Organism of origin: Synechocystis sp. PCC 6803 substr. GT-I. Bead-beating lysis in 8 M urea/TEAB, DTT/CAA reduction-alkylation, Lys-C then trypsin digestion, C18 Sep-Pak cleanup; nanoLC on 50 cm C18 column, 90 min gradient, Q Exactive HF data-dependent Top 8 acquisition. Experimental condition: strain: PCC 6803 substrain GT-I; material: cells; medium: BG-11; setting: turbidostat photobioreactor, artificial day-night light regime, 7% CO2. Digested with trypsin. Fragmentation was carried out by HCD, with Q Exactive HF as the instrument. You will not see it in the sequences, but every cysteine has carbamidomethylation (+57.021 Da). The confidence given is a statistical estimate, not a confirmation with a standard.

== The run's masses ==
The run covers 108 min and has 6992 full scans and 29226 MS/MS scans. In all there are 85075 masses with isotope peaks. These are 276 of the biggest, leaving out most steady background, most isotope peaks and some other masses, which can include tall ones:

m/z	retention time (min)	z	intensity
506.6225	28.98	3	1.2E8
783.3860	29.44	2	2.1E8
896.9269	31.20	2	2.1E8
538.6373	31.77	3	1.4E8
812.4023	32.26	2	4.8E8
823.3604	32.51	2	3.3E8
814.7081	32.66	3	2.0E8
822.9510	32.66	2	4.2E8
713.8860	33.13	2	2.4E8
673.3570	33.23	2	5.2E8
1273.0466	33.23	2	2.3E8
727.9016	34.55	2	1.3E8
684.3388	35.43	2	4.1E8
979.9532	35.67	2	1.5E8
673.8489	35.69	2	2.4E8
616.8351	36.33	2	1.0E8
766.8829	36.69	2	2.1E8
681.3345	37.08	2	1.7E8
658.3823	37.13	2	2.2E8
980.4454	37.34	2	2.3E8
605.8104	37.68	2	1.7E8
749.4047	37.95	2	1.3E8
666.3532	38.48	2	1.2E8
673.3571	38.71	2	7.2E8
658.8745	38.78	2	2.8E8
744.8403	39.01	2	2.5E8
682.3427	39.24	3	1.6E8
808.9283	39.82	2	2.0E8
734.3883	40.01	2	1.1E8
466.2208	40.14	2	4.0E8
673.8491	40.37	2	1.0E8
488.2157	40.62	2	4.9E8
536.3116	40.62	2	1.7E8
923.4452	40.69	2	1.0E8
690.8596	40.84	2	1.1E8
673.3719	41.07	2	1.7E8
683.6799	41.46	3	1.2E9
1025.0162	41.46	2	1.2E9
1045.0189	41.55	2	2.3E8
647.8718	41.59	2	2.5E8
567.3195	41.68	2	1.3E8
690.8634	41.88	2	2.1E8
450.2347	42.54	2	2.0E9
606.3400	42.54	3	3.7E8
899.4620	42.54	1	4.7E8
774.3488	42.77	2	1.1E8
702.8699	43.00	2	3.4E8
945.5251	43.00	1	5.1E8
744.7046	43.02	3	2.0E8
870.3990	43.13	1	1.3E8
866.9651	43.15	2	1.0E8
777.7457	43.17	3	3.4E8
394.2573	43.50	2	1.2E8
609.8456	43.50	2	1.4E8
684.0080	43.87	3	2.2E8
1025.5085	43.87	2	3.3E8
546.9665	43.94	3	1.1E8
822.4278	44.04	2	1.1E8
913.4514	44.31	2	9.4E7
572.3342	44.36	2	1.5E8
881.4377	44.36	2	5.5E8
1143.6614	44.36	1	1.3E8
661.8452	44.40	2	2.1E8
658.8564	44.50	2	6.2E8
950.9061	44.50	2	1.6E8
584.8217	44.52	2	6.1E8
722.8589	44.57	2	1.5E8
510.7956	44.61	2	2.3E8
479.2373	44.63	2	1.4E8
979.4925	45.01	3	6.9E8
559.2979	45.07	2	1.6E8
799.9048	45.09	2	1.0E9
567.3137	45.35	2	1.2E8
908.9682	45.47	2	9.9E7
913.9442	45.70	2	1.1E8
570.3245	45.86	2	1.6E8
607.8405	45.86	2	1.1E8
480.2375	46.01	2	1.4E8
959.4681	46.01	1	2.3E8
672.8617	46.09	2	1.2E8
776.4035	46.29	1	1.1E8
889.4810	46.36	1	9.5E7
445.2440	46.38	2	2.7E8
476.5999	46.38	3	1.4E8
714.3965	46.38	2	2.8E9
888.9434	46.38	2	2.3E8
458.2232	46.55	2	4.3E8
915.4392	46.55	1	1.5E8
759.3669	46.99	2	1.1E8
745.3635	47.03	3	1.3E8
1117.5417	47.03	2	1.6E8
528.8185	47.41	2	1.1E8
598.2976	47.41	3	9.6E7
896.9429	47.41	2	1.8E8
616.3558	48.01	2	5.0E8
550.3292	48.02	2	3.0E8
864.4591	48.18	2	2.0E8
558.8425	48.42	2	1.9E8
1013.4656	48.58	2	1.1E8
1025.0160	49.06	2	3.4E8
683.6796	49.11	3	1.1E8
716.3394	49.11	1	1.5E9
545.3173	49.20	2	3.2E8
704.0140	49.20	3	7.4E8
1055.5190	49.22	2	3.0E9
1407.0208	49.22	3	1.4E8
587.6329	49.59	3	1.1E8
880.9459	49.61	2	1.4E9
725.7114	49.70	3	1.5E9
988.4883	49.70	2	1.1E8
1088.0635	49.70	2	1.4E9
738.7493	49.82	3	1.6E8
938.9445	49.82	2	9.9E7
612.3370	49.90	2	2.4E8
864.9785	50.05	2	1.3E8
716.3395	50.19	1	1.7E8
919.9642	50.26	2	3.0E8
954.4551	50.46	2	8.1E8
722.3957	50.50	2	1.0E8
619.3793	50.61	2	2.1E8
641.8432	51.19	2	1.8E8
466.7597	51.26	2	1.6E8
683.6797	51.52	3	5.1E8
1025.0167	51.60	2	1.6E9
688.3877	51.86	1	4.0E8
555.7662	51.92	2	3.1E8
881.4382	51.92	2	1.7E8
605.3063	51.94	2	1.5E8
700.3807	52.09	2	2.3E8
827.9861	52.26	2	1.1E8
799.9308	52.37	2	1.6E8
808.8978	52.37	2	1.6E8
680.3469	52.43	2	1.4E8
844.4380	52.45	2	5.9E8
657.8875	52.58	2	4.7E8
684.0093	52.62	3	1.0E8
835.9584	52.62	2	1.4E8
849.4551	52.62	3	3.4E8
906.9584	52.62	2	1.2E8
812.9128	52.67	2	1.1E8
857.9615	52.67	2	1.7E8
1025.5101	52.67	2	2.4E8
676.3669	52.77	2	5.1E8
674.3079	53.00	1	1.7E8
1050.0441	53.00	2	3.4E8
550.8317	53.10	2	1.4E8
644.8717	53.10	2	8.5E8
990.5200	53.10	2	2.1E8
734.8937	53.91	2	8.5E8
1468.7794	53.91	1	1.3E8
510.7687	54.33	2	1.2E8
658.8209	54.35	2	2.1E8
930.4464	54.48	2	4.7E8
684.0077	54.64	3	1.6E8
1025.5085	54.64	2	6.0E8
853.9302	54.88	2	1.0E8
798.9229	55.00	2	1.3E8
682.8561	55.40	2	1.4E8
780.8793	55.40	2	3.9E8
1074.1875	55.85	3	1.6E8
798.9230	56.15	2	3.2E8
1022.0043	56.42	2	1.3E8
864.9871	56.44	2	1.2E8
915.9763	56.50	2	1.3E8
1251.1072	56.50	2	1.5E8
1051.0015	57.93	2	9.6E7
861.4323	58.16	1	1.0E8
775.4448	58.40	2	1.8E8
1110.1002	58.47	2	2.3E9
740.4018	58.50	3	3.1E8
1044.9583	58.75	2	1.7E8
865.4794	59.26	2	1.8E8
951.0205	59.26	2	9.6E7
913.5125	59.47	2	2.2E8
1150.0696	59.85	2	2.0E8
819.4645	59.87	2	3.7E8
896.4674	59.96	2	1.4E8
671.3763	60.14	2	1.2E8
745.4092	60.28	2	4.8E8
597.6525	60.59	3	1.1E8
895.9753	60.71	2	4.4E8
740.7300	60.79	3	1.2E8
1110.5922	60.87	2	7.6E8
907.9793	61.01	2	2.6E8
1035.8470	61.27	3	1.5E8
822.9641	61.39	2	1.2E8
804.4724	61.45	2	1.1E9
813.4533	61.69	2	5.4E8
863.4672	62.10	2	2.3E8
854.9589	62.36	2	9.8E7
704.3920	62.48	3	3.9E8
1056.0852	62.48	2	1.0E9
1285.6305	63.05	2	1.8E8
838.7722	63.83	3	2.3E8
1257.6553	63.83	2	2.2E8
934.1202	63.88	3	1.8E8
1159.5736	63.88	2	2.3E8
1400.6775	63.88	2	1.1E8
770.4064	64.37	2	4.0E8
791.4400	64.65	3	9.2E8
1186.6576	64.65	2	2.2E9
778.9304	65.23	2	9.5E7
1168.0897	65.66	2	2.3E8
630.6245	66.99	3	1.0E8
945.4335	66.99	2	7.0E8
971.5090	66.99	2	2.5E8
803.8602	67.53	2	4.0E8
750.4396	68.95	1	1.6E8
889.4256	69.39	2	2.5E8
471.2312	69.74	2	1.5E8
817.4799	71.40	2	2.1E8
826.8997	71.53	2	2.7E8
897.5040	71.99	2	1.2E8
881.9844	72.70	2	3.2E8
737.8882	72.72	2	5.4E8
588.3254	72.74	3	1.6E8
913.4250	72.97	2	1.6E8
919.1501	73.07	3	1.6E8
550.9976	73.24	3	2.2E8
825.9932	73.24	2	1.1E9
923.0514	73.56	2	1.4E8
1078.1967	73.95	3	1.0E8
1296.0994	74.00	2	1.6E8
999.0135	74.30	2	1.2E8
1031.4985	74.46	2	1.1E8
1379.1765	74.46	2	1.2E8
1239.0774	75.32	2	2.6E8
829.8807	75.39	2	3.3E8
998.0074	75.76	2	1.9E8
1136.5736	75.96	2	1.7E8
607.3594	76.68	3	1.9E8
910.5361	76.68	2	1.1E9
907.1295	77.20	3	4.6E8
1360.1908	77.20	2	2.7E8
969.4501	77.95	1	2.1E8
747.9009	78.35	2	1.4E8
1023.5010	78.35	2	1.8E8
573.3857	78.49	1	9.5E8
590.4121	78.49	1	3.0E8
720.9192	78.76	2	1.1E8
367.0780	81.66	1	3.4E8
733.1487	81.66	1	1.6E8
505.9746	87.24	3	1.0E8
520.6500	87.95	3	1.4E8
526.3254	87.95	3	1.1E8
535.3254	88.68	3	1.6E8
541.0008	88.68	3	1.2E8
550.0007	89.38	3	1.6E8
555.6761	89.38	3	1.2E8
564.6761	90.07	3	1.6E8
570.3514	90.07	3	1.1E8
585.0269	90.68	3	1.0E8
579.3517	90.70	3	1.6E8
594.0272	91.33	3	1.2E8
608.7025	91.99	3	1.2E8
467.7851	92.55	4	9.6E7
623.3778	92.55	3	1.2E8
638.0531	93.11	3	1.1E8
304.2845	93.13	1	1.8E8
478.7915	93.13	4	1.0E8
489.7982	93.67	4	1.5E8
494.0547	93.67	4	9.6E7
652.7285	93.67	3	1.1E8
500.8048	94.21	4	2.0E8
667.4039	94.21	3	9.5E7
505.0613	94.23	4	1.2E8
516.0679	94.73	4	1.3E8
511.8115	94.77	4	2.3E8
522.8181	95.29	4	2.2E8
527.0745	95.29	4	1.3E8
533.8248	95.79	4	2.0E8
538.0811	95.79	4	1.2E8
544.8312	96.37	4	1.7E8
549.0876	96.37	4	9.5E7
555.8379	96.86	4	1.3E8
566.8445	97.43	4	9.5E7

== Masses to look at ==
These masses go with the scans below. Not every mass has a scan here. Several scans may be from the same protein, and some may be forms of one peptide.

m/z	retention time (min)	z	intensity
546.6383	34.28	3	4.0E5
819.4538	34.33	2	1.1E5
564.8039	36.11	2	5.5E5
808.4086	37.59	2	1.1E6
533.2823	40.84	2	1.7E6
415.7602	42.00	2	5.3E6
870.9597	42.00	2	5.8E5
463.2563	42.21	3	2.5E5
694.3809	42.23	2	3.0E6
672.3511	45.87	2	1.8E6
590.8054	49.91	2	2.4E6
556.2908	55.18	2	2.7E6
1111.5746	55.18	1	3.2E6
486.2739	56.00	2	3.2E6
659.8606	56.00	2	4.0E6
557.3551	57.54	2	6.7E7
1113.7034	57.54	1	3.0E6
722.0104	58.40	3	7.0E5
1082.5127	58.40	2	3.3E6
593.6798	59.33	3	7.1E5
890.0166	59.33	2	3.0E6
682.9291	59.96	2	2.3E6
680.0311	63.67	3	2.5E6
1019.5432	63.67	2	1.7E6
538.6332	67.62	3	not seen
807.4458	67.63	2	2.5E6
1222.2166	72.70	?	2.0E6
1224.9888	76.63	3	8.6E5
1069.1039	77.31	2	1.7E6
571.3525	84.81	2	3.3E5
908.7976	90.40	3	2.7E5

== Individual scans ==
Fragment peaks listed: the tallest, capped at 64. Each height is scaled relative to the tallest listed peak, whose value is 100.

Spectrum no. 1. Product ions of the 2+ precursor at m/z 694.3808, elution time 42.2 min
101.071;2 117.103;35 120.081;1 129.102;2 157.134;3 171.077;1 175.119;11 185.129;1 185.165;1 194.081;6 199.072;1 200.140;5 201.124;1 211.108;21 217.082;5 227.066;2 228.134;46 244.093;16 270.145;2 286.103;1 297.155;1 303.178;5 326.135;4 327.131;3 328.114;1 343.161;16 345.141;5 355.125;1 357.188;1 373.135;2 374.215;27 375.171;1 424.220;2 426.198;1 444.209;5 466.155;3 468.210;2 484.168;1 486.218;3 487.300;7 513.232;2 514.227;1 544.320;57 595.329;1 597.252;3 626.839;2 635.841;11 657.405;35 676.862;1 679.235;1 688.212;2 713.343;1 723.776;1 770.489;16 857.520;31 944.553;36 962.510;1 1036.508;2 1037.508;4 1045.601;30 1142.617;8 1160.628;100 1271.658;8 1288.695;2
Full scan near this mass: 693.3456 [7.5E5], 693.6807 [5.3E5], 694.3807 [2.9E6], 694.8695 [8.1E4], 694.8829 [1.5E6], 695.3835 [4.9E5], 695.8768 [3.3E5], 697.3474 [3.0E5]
Call: VQDTSSLLGIAQR
Confidence: 99%
Identified fragments: immonium Q (101.071); int(IA-CO) (157.134); y1+ (175.119); int(IA) (185.129); int(DT-H2O) (199.072); a2+ (200.140); int(SL) (201.124); b2-NH3+ (211.108); int(DT) (217.082); b2+ (228.134); int(QD) (244.093); y2+ (303.178); b3-NH3+ (326.135); int(QDT-H2O) (327.131); b3+ (343.161); int(QDT) (345.141); y3-NH3+ (357.188); y3+ (374.215); b4-H2O+ (426.198); b4+ (444.209); y4+ (487.300); b5-H2O+ (513.232); y5+ (544.320); y12-H2O++ (635.841); y6+ (657.405); b7-H2O+ (713.343); y7+ (770.489); y8+ (857.520); y9+ (944.553); y10+ (1045.601); y11-H2O+ (1142.617); y11+ (1160.628); y12-NH3+ (1271.658); y12+ (1288.695)

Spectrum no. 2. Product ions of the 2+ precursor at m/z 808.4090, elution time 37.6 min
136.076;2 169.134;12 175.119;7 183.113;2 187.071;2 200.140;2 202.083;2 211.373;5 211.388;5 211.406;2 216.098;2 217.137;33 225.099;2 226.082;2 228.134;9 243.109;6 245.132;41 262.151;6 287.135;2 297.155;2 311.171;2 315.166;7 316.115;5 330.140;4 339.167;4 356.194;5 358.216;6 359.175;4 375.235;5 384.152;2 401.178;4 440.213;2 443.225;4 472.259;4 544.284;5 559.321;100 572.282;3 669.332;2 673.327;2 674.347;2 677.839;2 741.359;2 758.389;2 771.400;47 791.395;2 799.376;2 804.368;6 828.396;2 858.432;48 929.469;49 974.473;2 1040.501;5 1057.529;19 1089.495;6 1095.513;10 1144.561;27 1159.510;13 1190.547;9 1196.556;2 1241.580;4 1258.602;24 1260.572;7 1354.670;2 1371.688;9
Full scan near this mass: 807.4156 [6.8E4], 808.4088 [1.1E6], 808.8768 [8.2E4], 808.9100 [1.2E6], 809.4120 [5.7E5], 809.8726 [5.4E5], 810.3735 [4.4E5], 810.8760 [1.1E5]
Call: LMLNSQASPDPSLSR
Confidence: 99%
Identified fragments: y1+ (175.119); int(LN-CO) (200.140); int(NS) (202.083); int(SQ) (216.098); a2+ (217.137); int(LN) (228.134); b2+ (245.132); y2+ (262.151); int(SQA) (287.135); int(LNS-H2O) (297.155); int(LNS) (315.166); int(NSQ) (330.140); b3+ (358.216); int(MLN) (359.175); y3+ (375.235); int(NSQA) (401.178); int(LNSQ) (443.225); b4+ (472.259); y5+ (559.321); y6+ (674.347); y13-NH3++ (677.839); b7-NH3+ (741.359); b7+ (758.389); y7+ (771.400); b8-NH3+ (828.396); y8+ (858.432); y9+ (929.469); y10-NH3+ (1040.501); y10+ (1057.529); y11+ (1144.561); b12+ (1241.580); y12+ (1258.602); b13+ (1354.670); y13+ (1371.688)

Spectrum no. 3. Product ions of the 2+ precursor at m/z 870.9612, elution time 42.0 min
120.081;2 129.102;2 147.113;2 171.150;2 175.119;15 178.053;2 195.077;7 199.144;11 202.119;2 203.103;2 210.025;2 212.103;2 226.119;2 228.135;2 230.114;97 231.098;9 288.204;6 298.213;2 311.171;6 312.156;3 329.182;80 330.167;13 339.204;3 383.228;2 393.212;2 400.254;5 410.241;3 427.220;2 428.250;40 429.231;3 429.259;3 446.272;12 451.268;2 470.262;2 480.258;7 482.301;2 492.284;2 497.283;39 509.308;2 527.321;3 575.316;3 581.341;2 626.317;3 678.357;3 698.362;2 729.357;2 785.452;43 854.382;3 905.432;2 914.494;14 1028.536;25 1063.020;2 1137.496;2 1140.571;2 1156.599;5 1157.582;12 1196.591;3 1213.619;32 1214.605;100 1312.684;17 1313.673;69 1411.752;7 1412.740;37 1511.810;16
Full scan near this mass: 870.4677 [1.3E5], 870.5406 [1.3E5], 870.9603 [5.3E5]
Call: TQVVVGQ(+0.98)NEPIESALR
Confidence: 95%
Identified fragments: int(VV-CO) (171.150); y1+ (175.119); int(VV) (199.144); a2+ (202.119); b2-H2O+ (212.103); int(QV) (228.135); b2+ (230.114); y2+ (288.204); int(VVV) (298.213); b3-H2O+ (311.171); b3-NH3+ (312.156); b3+ (329.182); int(IES) (330.167); a4+ (400.254); b4-H2O+ (410.241); int(PIES) (427.220); b4+ (428.250); y4+ (446.272); b5-H2O+ (509.308); b5+ (527.321); y5+ (575.316); y13-NH3++ (698.362); y7+ (785.452); y8+ (914.494); y9+ (1028.536); y10+ (1157.582); y11-H2O+ (1196.591); y11+ (1214.605); y12+ (1313.673); y13+ (1412.740); y14+ (1511.810)

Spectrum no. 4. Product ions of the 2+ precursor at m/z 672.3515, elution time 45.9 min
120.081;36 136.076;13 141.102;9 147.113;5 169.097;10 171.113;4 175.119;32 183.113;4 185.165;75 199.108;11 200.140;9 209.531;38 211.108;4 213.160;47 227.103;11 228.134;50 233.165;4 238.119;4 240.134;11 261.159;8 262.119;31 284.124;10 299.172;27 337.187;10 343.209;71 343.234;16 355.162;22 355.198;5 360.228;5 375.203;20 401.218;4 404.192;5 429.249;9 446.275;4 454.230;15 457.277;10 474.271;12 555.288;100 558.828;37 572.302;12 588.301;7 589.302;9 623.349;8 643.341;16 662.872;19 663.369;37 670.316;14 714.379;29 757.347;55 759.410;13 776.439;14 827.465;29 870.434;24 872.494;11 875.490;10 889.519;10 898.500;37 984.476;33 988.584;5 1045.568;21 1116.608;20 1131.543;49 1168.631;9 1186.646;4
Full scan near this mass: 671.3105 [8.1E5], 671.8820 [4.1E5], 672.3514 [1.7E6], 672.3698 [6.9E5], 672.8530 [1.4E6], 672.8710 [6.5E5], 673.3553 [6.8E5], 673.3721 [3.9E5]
Call: VIFNLSDPDPAR
Confidence: 99%
Identified fragments: immonium F (120.081); int(PA-CO) (141.102); int(PA) (169.097); y1+ (175.119); a2+ (185.165); int(NL-CO) (200.140); b2+ (213.160); int(NL) (228.134); int(IF-CO) (233.165); int(IF) (261.159); int(FN) (262.119); int(DPA) (284.124); y3+ (343.209); b3+ (360.228); int(IFN) (375.203); a4+ (446.275); b4+ (474.271); y5+ (555.288); y6+ (670.316); y7+ (757.347); y8+ (870.434); y9+ (984.476); y10+ (1131.543)

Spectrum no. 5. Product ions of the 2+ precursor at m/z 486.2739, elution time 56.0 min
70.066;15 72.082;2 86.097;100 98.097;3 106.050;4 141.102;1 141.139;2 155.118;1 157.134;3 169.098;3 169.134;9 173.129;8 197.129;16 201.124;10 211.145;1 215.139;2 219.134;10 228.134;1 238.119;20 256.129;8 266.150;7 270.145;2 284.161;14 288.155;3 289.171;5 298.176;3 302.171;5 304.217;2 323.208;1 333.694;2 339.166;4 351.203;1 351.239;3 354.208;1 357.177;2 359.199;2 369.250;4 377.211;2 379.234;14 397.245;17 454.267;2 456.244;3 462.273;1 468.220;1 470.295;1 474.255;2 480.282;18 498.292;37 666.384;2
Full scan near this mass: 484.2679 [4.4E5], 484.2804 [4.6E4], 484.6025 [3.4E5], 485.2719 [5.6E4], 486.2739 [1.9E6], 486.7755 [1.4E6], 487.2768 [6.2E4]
Call: no reliable match

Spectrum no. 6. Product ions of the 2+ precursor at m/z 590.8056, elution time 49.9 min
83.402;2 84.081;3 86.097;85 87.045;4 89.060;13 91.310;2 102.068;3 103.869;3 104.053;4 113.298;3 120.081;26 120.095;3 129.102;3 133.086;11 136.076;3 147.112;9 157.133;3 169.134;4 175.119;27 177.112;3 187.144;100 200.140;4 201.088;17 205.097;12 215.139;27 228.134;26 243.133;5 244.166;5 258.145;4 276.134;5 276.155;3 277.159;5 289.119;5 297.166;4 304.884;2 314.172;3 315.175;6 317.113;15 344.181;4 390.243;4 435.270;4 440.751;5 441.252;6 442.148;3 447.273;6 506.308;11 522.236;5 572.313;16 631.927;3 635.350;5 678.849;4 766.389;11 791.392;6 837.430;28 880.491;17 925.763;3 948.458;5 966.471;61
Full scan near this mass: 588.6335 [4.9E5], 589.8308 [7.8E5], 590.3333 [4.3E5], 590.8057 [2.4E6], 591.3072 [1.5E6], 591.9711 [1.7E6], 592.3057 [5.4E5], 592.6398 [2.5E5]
Call: TIEAMEAFIR
Confidence: 99%
Identified fragments: immonium L/I (86.097); immonium M (104.053); immonium F (120.081); y1+ (175.119); a2+ (187.144); int(EA) (201.088); b2+ (215.139); int(IE) (243.133); int(IEA) (314.172); b3+ (344.181); y3+ (435.270); y4+ (506.308); y5+ (635.350); y6+ (766.389); y7+ (837.430); y8-H2O+ (948.458); y8+ (966.471)

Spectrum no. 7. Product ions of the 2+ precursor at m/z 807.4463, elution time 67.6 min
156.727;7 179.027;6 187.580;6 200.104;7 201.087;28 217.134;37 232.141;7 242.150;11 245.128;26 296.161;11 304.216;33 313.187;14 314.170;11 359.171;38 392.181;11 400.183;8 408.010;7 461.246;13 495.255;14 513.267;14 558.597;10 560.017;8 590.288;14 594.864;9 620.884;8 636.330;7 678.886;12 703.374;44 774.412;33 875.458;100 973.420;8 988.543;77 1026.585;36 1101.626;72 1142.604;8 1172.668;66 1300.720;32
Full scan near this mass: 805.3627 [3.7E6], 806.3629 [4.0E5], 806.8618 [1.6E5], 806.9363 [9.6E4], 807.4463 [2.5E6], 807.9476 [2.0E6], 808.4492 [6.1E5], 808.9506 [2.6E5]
Call: EAIQALLTAIENTAR
Confidence: 99%
Identified fragments: int(QA) (200.104); b2+ (201.087); int(IQ) (242.150); b3-H2O+ (296.161); int(AIQ) (313.187); b3+ (314.170); y4+ (461.246); b5-H2O+ (495.255); b5+ (513.267); y5+ (590.288); y6+ (703.374); y7+ (774.412); y8+ (875.458); y9+ (988.543); y10+ (1101.626); y11+ (1172.668); y12+ (1300.720)

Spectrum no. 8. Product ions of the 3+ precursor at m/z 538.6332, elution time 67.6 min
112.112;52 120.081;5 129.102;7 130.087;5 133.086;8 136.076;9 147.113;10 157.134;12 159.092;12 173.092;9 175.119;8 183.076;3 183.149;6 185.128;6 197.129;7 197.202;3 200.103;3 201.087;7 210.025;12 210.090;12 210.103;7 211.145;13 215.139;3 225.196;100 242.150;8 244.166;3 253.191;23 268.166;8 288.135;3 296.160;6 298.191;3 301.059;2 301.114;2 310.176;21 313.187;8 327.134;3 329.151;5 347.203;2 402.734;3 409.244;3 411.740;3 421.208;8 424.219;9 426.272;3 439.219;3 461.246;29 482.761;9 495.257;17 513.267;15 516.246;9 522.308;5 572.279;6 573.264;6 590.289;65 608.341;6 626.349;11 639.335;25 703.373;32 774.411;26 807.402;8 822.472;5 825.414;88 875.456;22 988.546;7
Same neutral mass as scan 7, at another charge and at about the same time. Shared peaks include scan 7's b2+, b5+, y4+, y5+, y6+, y7+, y8+ and y9+.
Call: EAIQALLTAIENTAR
Confidence: 99%
Identified fragments: a2+ (173.092); y1+ (175.119); b2-H2O+ (183.076); b2+ (201.087); b3-H2O+ (296.160); int(AIQ) (313.187); y3+ (347.203); b4-H2O+ (424.219); int(IQAL) (426.272); y4+ (461.246); b5-H2O+ (495.257); b5+ (513.267); y5-H2O+ (572.279); y5-NH3+ (573.264); y5+ (590.289); b6-H2O+ (608.341); b6+ (626.349); y6+ (703.373); y7+ (774.411); b8-H2O+ (822.472); y8+ (875.456); y9+ (988.546)

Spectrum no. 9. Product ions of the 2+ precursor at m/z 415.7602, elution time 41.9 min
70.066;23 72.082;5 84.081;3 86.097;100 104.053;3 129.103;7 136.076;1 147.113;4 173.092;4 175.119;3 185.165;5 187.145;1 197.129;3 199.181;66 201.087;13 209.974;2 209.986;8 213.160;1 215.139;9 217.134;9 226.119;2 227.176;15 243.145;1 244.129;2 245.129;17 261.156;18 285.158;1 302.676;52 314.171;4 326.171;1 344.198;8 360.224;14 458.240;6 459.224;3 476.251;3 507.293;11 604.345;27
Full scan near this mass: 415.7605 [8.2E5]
Call: LLPFVNK
Confidence: 99%
Identified fragments: immonium P (70.066); immonium V (72.082); immonium K-NH3 (84.081); immonium L/I (86.097); y1-H2O+ (129.103); y1+ (147.113); a2+ (199.181); int(PF-CO) (217.134); b2+ (227.176); y2-H2O+ (243.145); y2-NH3+ (244.129); int(PF) (245.129); y2+ (261.156); y5++ (302.676); int(PFV) (344.198); y3+ (360.224); int(PFVN) (458.240); y4+ (507.293); y5+ (604.345)

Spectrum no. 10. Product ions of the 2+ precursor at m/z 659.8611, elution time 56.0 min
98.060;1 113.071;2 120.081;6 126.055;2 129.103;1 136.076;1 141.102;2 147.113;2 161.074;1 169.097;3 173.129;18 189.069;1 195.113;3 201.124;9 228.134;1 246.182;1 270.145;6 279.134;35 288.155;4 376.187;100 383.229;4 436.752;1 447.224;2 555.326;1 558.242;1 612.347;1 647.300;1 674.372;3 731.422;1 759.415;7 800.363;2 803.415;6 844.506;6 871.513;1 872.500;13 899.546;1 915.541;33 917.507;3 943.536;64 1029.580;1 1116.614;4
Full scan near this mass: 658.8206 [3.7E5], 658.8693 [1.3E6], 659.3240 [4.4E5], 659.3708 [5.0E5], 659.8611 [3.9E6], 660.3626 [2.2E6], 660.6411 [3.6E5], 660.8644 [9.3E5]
Call: VRDALGFLAPPY
Confidence: 99%
Identified fragments: immonium F (120.081); immonium Y (136.076); int(AP-CO) (141.102); int(AP) (169.097); int(PP) (195.113); y2+ (279.134); y3+ (376.187); b8++ (436.752); y4+ (447.224); b5+ (555.326); b6+ (612.347); a7+ (731.422); b7+ (759.415); a8+ (844.506); b8+ (872.500); a9+ (915.541); b9+ (943.536)

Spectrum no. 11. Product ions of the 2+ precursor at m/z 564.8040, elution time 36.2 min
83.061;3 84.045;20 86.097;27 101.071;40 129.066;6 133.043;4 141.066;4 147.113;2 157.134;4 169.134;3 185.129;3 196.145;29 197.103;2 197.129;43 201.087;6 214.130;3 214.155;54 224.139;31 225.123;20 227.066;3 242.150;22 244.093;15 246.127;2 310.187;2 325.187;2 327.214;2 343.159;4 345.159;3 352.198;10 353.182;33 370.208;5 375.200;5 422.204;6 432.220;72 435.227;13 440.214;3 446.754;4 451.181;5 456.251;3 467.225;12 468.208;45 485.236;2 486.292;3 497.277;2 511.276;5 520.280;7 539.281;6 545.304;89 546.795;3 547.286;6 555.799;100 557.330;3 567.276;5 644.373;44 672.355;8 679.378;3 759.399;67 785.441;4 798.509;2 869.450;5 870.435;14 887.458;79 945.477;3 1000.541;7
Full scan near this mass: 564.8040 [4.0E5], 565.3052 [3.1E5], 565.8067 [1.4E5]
Call: QLQDVLGREA
Confidence: 99%
Identified fragments: immonium E-H2O (84.045); immonium L/I (86.097); a1+ (101.071); y2-H2O+ (201.087); int(GR) (214.130); a2+ (214.155); b2-H2O+ (224.139); b2-NH3+ (225.123); b2+ (242.150); int(QD) (244.093); int(LGR) (327.214); int(QDV) (343.159); b3-H2O+ (352.198); b3-NH3+ (353.182); b3+ (370.208); y3+ (375.200); y4+ (432.220); y8-H2O++ (435.227); b8-H2O++ (446.754); b4-H2O+ (467.225); b4-NH3+ (468.208); b4+ (485.236); b9-H2O++ (511.276); b9++ (520.280); y5+ (545.304); parent-H2O++ (555.799); b5-NH3+ (567.276); y6+ (644.373); b6-H2O+ (679.378); y7+ (759.399); y8-H2O+ (869.450); y8-NH3+ (870.435); y8+ (887.458); y9+ (1000.541)

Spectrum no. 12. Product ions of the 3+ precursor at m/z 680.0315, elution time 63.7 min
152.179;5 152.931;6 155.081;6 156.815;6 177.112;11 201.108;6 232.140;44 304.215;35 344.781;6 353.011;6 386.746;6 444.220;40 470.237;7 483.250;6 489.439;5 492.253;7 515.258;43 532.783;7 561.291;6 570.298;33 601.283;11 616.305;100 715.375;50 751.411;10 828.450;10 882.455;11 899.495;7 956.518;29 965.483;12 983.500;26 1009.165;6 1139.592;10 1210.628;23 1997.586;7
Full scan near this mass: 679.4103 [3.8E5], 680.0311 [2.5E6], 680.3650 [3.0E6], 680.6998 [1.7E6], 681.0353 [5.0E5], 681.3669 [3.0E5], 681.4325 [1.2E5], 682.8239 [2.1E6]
Call: MPPQFPLATVGALVTAPDGR
Confidence: 98%
Identified fragments: a2+ (201.108); y2+ (232.140); y4+ (444.220); int(PPQF) (470.237); y5+ (515.258); b5+ (601.283); y6+ (616.305); y7+ (715.375); y8+ (828.450); b8+ (882.455); y9+ (899.495); y10+ (956.518); b9-H2O+ (965.483); b9+ (983.500); b11+ (1139.592); b12+ (1210.628)

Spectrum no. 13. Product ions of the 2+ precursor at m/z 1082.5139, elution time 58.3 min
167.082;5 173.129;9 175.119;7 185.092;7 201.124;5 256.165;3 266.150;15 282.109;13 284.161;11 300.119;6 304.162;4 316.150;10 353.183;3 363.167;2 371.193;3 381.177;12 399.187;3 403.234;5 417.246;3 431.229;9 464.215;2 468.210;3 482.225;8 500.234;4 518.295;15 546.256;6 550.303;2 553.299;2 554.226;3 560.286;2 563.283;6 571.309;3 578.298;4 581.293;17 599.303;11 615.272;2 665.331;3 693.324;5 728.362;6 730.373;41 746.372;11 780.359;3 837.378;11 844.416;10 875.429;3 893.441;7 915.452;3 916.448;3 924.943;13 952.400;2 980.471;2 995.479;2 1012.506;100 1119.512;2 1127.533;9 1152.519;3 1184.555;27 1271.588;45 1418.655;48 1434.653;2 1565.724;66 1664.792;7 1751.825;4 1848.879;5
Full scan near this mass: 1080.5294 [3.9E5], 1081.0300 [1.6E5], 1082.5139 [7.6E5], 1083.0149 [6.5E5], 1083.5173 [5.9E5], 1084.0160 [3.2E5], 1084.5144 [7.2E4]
Call: SIDPSVFFSGDPANPDTLER
Confidence: 99%
Identified fragments: int(PS-H2O) (167.082); a2+ (173.129); y1+ (175.119); int(PS) (185.092); b2+ (201.124); int(PSV-H2O) (266.150); int(DPS-H2O) (282.109); int(PSV) (284.161); int(DPS) (300.119); y2+ (304.162); b3+ (316.150); int(DPSV) (399.187); y3+ (417.246); int(PSVF) (431.229); b5-H2O+ (482.225); b5+ (500.234); y4+ (518.295); a6+ (571.309); int(PSVFF) (578.298); b6-H2O+ (581.293); b6+ (599.303); int(PSVFFS) (665.331); b7-H2O+ (728.362); y6+ (730.373); b7+ (746.372); y7+ (844.416); b8-H2O+ (875.429); b8+ (893.441); y8+ (915.452); y8+ iso1 (916.448); y17++ (924.943); b9+ (980.471); y9-NH3+ (995.479); y9+ (1012.506); y10+ (1127.533); b11+ (1152.519); y11+ (1184.555); y12+ (1271.588); y13+ (1418.655); b14+ (1434.653); y14+ (1565.724); y15+ (1664.792); y16+ (1751.825); y17+ (1848.879)

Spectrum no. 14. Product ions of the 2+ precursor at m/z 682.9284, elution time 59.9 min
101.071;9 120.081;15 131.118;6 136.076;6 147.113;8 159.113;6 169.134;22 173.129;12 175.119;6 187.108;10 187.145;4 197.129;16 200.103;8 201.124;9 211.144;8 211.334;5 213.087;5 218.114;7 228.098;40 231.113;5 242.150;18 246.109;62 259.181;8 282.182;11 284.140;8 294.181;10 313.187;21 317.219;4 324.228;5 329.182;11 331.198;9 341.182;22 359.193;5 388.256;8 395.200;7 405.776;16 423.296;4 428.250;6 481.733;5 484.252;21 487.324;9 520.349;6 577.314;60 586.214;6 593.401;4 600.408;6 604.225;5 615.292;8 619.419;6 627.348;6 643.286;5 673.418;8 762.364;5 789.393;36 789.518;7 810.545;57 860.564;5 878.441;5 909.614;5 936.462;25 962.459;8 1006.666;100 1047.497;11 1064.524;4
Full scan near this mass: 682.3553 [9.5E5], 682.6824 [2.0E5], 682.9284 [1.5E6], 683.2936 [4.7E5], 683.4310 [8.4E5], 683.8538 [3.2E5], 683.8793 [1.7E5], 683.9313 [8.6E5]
Call: SGTLPVPLIVGLAK
Confidence: 99%
Identified fragments: y1+ (147.113); int(PV-CO) (169.134); int(PV) (197.129); y2-NH3+ (201.124); int(LP) (211.144); a3+ (218.114); b3-H2O+ (228.098); int(GLA) (242.150); b3+ (246.109); int(PLI) (324.228); a4+ (331.198); b4-H2O+ (341.182); b4+ (359.193); y4+ (388.256); y8++ (405.776); int(VPLI) (423.296); y5+ (487.324); int(PVPLI) (520.349); int(PLIVGL) (593.401); y6+ (600.408); int(PVPLIV) (619.419); y8+ (810.545); y9+ (909.614); y10+ (1006.666)
Probable second peptide in the scan: VSIQFPDPWFK (2+), giving b2+ (187.108); y2+ (294.181); b4+ (428.250); y4+ (577.314); y6+ (789.393); y7+ (936.462); y8+ (1064.524)

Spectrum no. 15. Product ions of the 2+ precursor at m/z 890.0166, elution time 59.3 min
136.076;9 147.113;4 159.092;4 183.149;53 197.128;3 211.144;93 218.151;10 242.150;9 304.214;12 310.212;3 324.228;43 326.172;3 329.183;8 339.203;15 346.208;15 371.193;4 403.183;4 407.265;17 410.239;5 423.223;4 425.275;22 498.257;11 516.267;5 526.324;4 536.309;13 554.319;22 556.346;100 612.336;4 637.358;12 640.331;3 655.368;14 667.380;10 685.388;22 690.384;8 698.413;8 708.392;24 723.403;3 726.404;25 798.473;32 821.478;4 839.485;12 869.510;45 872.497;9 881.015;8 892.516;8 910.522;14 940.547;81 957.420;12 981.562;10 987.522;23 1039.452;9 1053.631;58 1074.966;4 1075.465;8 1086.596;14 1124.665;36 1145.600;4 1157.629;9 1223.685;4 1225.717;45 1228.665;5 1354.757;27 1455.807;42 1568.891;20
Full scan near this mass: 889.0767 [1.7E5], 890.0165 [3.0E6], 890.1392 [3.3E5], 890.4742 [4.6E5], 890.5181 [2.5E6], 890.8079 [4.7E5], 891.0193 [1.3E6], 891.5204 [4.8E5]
Call: PLLTETAIAALEPIQAK
Confidence: 99%
Identified fragments: y1+ (147.113); a2+ (183.149); b2+ (211.144); y2+ (218.151); int(IQ) (242.150); b3+ (324.228); y3-NH3+ (329.183); int(PIQ) (339.203); y3+ (346.208); int(TETA) (403.183); b4-H2O+ (407.265); int(PIQA) (410.239); b4+ (425.275); a5+ (526.324); b5-H2O+ (536.309); b5+ (554.319); y5+ (556.346); b6-H2O+ (637.358); b6+ (655.368); y6-H2O+ (667.380); y6+ (685.388); a7+ (698.413); b7-H2O+ (708.392); b7+ (726.404); y7+ (798.473); b8-H2O+ (821.478); b8+ (839.485); y8+ (869.510); parent-H2O++ (881.015); b9-H2O+ (892.516); b9+ (910.522); y9+ (940.547); b10+ (981.562); y10+ (1053.631); y11+ (1124.665); b12+ (1223.685); y12+ (1225.717); y13+ (1354.757); y14+ (1455.807); y15+ (1568.891)

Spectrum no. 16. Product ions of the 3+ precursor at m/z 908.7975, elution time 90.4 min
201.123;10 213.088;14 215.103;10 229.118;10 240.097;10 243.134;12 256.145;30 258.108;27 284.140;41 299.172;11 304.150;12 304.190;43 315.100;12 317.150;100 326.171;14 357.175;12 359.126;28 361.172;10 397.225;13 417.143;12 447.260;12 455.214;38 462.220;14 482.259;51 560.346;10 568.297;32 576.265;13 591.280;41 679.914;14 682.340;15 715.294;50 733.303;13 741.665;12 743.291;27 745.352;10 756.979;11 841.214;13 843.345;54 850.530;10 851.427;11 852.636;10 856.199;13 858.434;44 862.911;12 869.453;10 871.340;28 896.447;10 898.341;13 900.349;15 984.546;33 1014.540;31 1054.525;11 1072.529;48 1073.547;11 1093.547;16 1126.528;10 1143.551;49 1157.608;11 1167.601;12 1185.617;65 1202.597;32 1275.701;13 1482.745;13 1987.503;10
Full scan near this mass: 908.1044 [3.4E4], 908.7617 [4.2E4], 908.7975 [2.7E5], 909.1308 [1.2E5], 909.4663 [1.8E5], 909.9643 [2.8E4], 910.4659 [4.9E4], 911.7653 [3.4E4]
Call: QLGYEPGIVDLPWLPDLELNTGN(+0.98)GL
Confidence: 85%
Identified fragments: b3+ (299.172); y3+ (304.150); int(DLP) (326.171); int(ELN) (357.175); y4+ (361.172); int(LPW) (397.225); int(PDLE) (455.214); y5+ (462.220); int(PGIVD) (482.259); int(PDLEL) (568.297); y6+ (576.265); b5+ (591.280); int(PDLELN) (682.340); b7+ (745.352); b8+ (858.434); b10-H2O+ (1054.525); b10+ (1072.529); y11-NH3+ (1126.528); y11+ (1143.551); b11-H2O+ (1167.601); b11+ (1185.617)

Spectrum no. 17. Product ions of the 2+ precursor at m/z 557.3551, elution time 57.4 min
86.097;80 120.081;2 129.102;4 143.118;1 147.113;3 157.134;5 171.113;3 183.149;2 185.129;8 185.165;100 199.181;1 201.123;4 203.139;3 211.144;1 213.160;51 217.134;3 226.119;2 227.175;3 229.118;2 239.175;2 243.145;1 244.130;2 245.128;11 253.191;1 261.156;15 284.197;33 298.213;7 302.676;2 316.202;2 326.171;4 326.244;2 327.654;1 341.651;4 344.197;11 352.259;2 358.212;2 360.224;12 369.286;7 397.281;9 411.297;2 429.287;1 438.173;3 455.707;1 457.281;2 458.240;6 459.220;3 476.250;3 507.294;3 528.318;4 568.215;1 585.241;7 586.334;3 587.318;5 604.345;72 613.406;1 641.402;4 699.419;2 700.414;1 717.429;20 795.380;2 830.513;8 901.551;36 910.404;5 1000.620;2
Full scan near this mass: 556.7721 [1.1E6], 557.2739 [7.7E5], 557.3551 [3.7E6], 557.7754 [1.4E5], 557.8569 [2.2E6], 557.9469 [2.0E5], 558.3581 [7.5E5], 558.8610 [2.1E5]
Compared with scan 9, this peptide measures about 283.19 Da heavier. The peaks in common include scan 9's y1+, y2+, y3+, y4+, y5+ and y5++.
Call: LVALLPFVNK
Confidence: 99%
Identified fragments: immonium L/I (86.097); immonium F (120.081); y1-H2O+ (129.102); int(VA-CO) (143.118); y1+ (147.113); int(AL-CO) (157.134); int(VA) (171.113); int(LP-CO) (183.149); int(AL) (185.129); a2+ (185.165); int(LL-CO) (199.181); int(LP) (211.144); b2+ (213.160); int(PF-CO) (217.134); int(LL) (227.175); y2-H2O+ (243.145); y2-NH3+ (244.130); int(PF) (245.128); y2+ (261.156); b3+ (284.197); int(ALL) (298.213); y5++ (302.676); int(PFV) (344.197); int(LPF) (358.212); y3+ (360.224); a4+ (369.286); b4+ (397.281); int(LPFV) (457.281); int(PFVN) (458.240); y4+ (507.294); y5-NH3+ (587.318); y5+ (604.345); y6+ (717.429); y7+ (830.513); y8+ (901.551); y9+ (1000.620)

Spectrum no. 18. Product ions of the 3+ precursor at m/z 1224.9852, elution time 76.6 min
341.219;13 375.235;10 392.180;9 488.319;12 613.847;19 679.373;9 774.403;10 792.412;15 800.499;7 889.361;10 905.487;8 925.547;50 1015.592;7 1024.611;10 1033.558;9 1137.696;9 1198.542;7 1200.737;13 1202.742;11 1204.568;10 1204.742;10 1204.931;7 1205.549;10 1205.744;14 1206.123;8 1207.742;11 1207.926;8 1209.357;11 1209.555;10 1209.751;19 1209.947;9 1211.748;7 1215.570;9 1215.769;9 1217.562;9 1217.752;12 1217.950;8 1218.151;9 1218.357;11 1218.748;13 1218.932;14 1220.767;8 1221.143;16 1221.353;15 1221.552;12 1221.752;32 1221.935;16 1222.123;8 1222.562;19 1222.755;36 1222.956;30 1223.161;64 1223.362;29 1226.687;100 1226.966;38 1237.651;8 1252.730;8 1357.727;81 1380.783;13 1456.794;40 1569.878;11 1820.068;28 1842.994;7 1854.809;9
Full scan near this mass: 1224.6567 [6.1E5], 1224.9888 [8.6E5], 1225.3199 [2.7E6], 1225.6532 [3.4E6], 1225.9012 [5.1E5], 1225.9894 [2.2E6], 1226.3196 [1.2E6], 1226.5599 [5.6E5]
Call: YLDVTSLLQGFGPLQAQGNTLVMPNTNAQILTVR
Confidence: 90%
Identified fragments: y3+ (375.235); b3+ (392.180); y4+ (488.319); y11++ (613.847); y12++ (679.373); b7-H2O+ (774.403); b7+ (792.412); y7+ (800.499); y9+ (1015.592); b9+ (1033.558); y11+ (1226.687); b11+ (1237.651); y12+ (1357.727); y13+ (1456.794); y14+ (1569.878)

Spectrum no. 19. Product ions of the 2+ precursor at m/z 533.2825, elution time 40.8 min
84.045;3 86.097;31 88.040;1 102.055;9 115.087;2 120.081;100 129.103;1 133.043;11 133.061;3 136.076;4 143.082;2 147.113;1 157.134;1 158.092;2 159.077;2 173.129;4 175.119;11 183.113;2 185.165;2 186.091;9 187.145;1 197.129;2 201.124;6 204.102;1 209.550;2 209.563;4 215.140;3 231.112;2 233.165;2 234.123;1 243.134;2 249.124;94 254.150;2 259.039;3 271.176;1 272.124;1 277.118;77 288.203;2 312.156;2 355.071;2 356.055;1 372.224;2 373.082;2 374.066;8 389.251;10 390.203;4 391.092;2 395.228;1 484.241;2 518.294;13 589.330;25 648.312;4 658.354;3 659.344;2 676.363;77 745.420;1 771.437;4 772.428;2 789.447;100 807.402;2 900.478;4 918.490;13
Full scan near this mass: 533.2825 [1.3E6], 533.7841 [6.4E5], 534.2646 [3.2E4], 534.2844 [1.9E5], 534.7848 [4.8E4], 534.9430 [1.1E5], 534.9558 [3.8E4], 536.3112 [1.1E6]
Call: FELSAETLR
Confidence: 99%
Identified fragments: immonium E-H2O (84.045); immonium L/I (86.097); immonium E (102.055); immonium F (120.081); y1-NH3+ (158.092); int(SA) (159.077); int(LS-CO) (173.129); y1+ (175.119); int(LS-H2O) (183.113); int(TL-CO) (187.145); int(TL-H2O) (197.129); int(LS) (201.124); int(TL) (215.140); int(EL) (243.134); a2+ (249.124); y2-NH3+ (271.176); b2+ (277.118); y2+ (288.203); y3-NH3+ (372.224); y3+ (389.251); b3+ (390.203); y7++ (395.228); y4+ (518.294); y5+ (589.330); y6-H2O+ (658.354); y6+ (676.363); y7-H2O+ (771.437); y7-NH3+ (772.428); y7+ (789.447); y8-H2O+ (900.478); y8+ (918.490)

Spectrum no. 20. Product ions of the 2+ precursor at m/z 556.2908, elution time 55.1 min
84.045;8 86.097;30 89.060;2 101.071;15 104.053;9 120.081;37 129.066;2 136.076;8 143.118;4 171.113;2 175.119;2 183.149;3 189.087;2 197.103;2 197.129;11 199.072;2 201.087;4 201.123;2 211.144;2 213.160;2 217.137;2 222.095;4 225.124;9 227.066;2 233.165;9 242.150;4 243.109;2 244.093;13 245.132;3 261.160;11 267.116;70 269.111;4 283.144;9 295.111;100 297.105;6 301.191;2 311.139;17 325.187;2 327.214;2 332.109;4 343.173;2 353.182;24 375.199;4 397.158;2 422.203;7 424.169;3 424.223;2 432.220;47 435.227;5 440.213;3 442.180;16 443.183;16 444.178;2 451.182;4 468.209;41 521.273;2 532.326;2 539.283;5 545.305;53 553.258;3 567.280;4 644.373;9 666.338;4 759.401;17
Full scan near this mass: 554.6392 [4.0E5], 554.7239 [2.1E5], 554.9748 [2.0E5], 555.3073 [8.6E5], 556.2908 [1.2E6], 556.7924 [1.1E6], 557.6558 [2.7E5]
Against scan 11, the neutral mass is about 17.03 Da lighter. Shared peaks include scan 11's y3+, y4+, y5+, y6+ and y7+. Moved by the same mass: that scan's b2+ to 225.124, b3+ to 353.182, b4+ to 468.209.
Call: (-17.03)-QLQDVLGREA
Confidence: 99%
Identified fragments: a1+ (84.045); immonium L/I (86.097); immonium Q (101.071); a2+ (197.129); y2-H2O+ (201.087); b2+ (225.124); a3+ (325.187); int(LGR) (327.214); int(GRE) (343.173); b3+ (353.182); y3+ (375.199); y4+ (432.220); y8-H2O++ (435.227); a4+ (440.213); b4-NH3+ (451.182); b4+ (468.209); a5+ (539.283); y5+ (545.305); b5+ (567.280); y6+ (644.373); y7+ (759.401)

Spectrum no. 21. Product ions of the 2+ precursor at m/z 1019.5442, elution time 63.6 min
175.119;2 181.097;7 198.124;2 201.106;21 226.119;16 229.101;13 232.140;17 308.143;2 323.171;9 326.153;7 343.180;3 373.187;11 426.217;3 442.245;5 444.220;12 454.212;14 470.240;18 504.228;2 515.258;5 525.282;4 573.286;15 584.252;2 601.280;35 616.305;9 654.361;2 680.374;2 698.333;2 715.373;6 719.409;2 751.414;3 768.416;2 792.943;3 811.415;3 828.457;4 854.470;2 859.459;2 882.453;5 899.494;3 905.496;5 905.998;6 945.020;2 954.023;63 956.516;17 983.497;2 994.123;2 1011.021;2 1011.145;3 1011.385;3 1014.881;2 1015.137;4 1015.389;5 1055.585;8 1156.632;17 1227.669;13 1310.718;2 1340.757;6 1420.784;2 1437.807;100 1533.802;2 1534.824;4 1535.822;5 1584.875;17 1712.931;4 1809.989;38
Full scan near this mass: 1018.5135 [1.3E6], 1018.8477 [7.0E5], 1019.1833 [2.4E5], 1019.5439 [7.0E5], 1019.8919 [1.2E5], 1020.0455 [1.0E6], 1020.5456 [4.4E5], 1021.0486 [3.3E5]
Same neutral mass as scan 12, at another charge and at about the same time. The peaks in common include scan 12's y2+, y4+, y5+, y6+, y7+, y8+, y9+ and y10+.
Call: MPPQFPLATVGALVTAPDGR
Confidence: 99%
Identified fragments: y1+ (175.119); int(PQ-CO) (198.124); a2+ (201.106); int(PQ) (226.119); b2+ (229.101); y2+ (232.140); b3-H2O+ (308.143); int(PPQ) (323.171); b3+ (326.153); int(PQF) (373.187); a4+ (426.217); y4+ (444.220); b4+ (454.212); int(PPQF) (470.240); y5+ (515.258); a5+ (573.286); b5-NH3+ (584.252); b5+ (601.280); y6+ (616.305); int(PQFPLA) (654.361); int(PPQFPL) (680.374); b6+ (698.333); y7+ (715.373); y15++ (719.409); y16++ (792.943); b7+ (811.415); y8+ (828.457); b8+ (882.453); y9+ (899.494); y18++ (905.496); y18++ iso1 (905.998); y19-H2O++ (945.020); y19++ (954.023); y10+ (956.516); b9+ (983.497); parent-NH3++ (1011.021); y11+ (1055.585); y12+ (1156.632); y13+ (1227.669); y14+ (1340.757); y15-NH3+ (1420.784); y15+ (1437.807); y16+ (1584.875); y17+ (1712.931); y18+ (1809.989)

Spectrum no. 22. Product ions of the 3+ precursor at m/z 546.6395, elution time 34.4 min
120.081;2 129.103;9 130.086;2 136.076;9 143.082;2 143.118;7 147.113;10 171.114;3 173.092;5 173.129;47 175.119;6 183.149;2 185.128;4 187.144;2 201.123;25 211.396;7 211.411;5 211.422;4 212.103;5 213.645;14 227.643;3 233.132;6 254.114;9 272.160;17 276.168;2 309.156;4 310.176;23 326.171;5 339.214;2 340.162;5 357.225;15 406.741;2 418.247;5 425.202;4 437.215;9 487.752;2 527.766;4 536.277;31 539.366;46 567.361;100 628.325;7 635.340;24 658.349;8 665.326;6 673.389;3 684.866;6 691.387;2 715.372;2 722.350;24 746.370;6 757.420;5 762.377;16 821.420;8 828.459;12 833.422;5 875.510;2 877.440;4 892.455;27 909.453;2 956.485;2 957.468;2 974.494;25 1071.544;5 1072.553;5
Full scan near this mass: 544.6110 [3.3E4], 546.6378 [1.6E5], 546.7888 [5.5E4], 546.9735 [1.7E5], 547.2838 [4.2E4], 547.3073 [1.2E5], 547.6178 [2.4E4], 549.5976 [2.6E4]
Call: RLSPLPPNQPIDYK
Confidence: 99%
Identified fragments: y1-H2O+ (129.103); y1-NH3+ (130.086); immonium Y (136.076); y1+ (147.113); int(LS-CO) (173.129); int(LS) (201.123); int(PN) (212.103); b4++ (227.643); int(PPN) (309.156); y2+ (310.176); int(PID) (326.171); b3-H2O+ (339.214); int(PNQ) (340.162); b3+ (357.225); y3+ (425.202); int(PPNQ) (437.215); y8++ (487.752); y9-NH3++ (527.766); y9++ (536.277); a5+ (539.366); b5+ (567.361); y5+ (635.340); int(PNQPID) (665.326); y12++ (684.866); y6-NH3+ (746.370); b8+ (875.510); y7+ (877.440); y8-H2O+ (956.485); y8-NH3+ (957.468); y8+ (974.494); y9+ (1071.544); y9+ iso1 (1072.553)

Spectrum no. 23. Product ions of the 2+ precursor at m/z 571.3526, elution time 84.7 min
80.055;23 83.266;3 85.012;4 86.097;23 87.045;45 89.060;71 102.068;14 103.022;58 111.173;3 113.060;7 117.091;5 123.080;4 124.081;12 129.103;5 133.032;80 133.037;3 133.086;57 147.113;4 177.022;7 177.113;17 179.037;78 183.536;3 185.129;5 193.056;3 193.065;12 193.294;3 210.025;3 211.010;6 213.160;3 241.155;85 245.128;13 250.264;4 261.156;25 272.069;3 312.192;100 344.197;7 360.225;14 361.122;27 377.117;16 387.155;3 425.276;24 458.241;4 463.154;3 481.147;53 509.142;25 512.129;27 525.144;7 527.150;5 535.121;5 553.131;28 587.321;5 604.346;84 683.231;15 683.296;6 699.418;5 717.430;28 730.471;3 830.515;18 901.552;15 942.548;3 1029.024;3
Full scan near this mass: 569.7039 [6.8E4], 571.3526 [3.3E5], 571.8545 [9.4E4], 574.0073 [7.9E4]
Against scan 17, this peptide measures about 28.00 Da heavier. Recurring here: that scan's y1+, y2+, y3+, y5+, y6+, y7+ and y8+. Moved by the same mass: scan 17's b2+ to 241.155, b3+ to 312.192, b4+ to 425.276.
Call: (+27.99)-LVALLPFVNK
Confidence: 85%
Identified fragments: immonium L/I (86.097); y1-H2O+ (129.103); y1+ (147.113); a2+ (213.160); b2+ (241.155); y2+ (261.156); b3+ (312.192); int(PFV) (344.197); y3+ (360.225); b4+ (425.276); int(PFVN) (458.241); y5-NH3+ (587.321); y5+ (604.346); y6+ (717.430); y7+ (830.515); y8+ (901.552)

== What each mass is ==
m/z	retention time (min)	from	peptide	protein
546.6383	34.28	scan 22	RLSPLPPNQPIDYK	rpsR
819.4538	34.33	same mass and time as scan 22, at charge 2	RLSPLPPNQPIDYK	rpsR
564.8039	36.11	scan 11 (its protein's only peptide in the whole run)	QLQDVLGREA	psbY (rests on one peptide)
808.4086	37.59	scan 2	LMLNSQASPDPSLSR	Sll0318 protein (Q57473)
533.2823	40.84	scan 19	FELSAETLR	Sll0995 protein (P73130)
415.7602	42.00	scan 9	LLPFVNK	rpsR
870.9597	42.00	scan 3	TQVVVGQ(+0.98)NEPIESALR	rpsU
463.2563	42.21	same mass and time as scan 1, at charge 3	VQDTSSLLGIAQR	Slr1104 protein (P72748)
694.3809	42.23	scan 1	VQDTSSLLGIAQR	Slr1104 protein (P72748)
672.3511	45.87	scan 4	VIFNLSDPDPAR	Extracellular solute-binding protein (P73732)
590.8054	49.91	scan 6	TIEAMEAFIR	Slr1104 protein (P72748)
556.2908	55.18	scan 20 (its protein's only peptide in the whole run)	(-17.03)-QLQDVLGREA	psbY (rests on one peptide)
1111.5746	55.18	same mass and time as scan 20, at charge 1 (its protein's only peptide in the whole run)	(-17.03)-QLQDVLGREA	psbY (rests on one peptide)
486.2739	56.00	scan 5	unknown	-
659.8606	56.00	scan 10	VRDALGFLAPPY	trpS
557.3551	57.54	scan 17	LVALLPFVNK	rpsR
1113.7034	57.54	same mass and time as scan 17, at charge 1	LVALLPFVNK	rpsR
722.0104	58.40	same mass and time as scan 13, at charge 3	SIDPSVFFSGDPANPDTLER	Extracellular solute-binding protein (P73732)
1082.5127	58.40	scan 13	SIDPSVFFSGDPANPDTLER	Extracellular solute-binding protein (P73732)
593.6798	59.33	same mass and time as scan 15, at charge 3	PLLTETAIAALEPIQAK	trpS
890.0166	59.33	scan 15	PLLTETAIAALEPIQAK	trpS
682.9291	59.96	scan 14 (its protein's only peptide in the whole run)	SGTLPVPLIVGLAK	nifS (rests on one peptide)
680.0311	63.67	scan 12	MPPQFPLATVGALVTAPDGR	Sll1537 protein (P74341)
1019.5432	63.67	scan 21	MPPQFPLATVGALVTAPDGR	Sll1537 protein (P74341)
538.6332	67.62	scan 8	EAIQALLTAIENTAR	Sll0318 protein (Q57473)
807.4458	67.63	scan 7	EAIQALLTAIENTAR	Sll0318 protein (Q57473)
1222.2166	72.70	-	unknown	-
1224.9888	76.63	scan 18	YLDVTSLLQGFGPLQAQGNTLVMPNTNAQILTVR	Slr0280 protein (P74396)
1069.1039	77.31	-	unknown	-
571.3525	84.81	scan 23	(+27.99)-LVALLPFVNK	rpsR
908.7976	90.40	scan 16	QLGYEPGIVDLPWLPDLELNTGN(+0.98)GL	Slr1116 protein (P72629)

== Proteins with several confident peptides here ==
- Scans 1 and 6: 2 peptides of Slr1104 protein (slr1104, P72748). These scans cover residues 252-264 and 383-392 of its 613 residues.
- Scans 2, 7 and 8: 2 peptides of Sll0318 protein (sll0318, Q57473). These scans cover residues 162-176 and 196-210 of its 212 residues.
- Scans 4 and 13: 2 peptides of Extracellular solute-binding protein (slr1740, P73732). These scans cover residues 303-314 and 442-461 of its 582 residues.
- Scans 9, 17, 22 and 23: 3 peptides of Small ribosomal subunit protein bS18 (rpsR, P48946). These scans cover residues 7-20 and 60-69 of its 71 residues.
- Scans 10 and 15: 2 peptides of Tryptophan--tRNA ligase (trpS, P73655). These scans cover residues 277-293 and 326-337 of its 337 residues.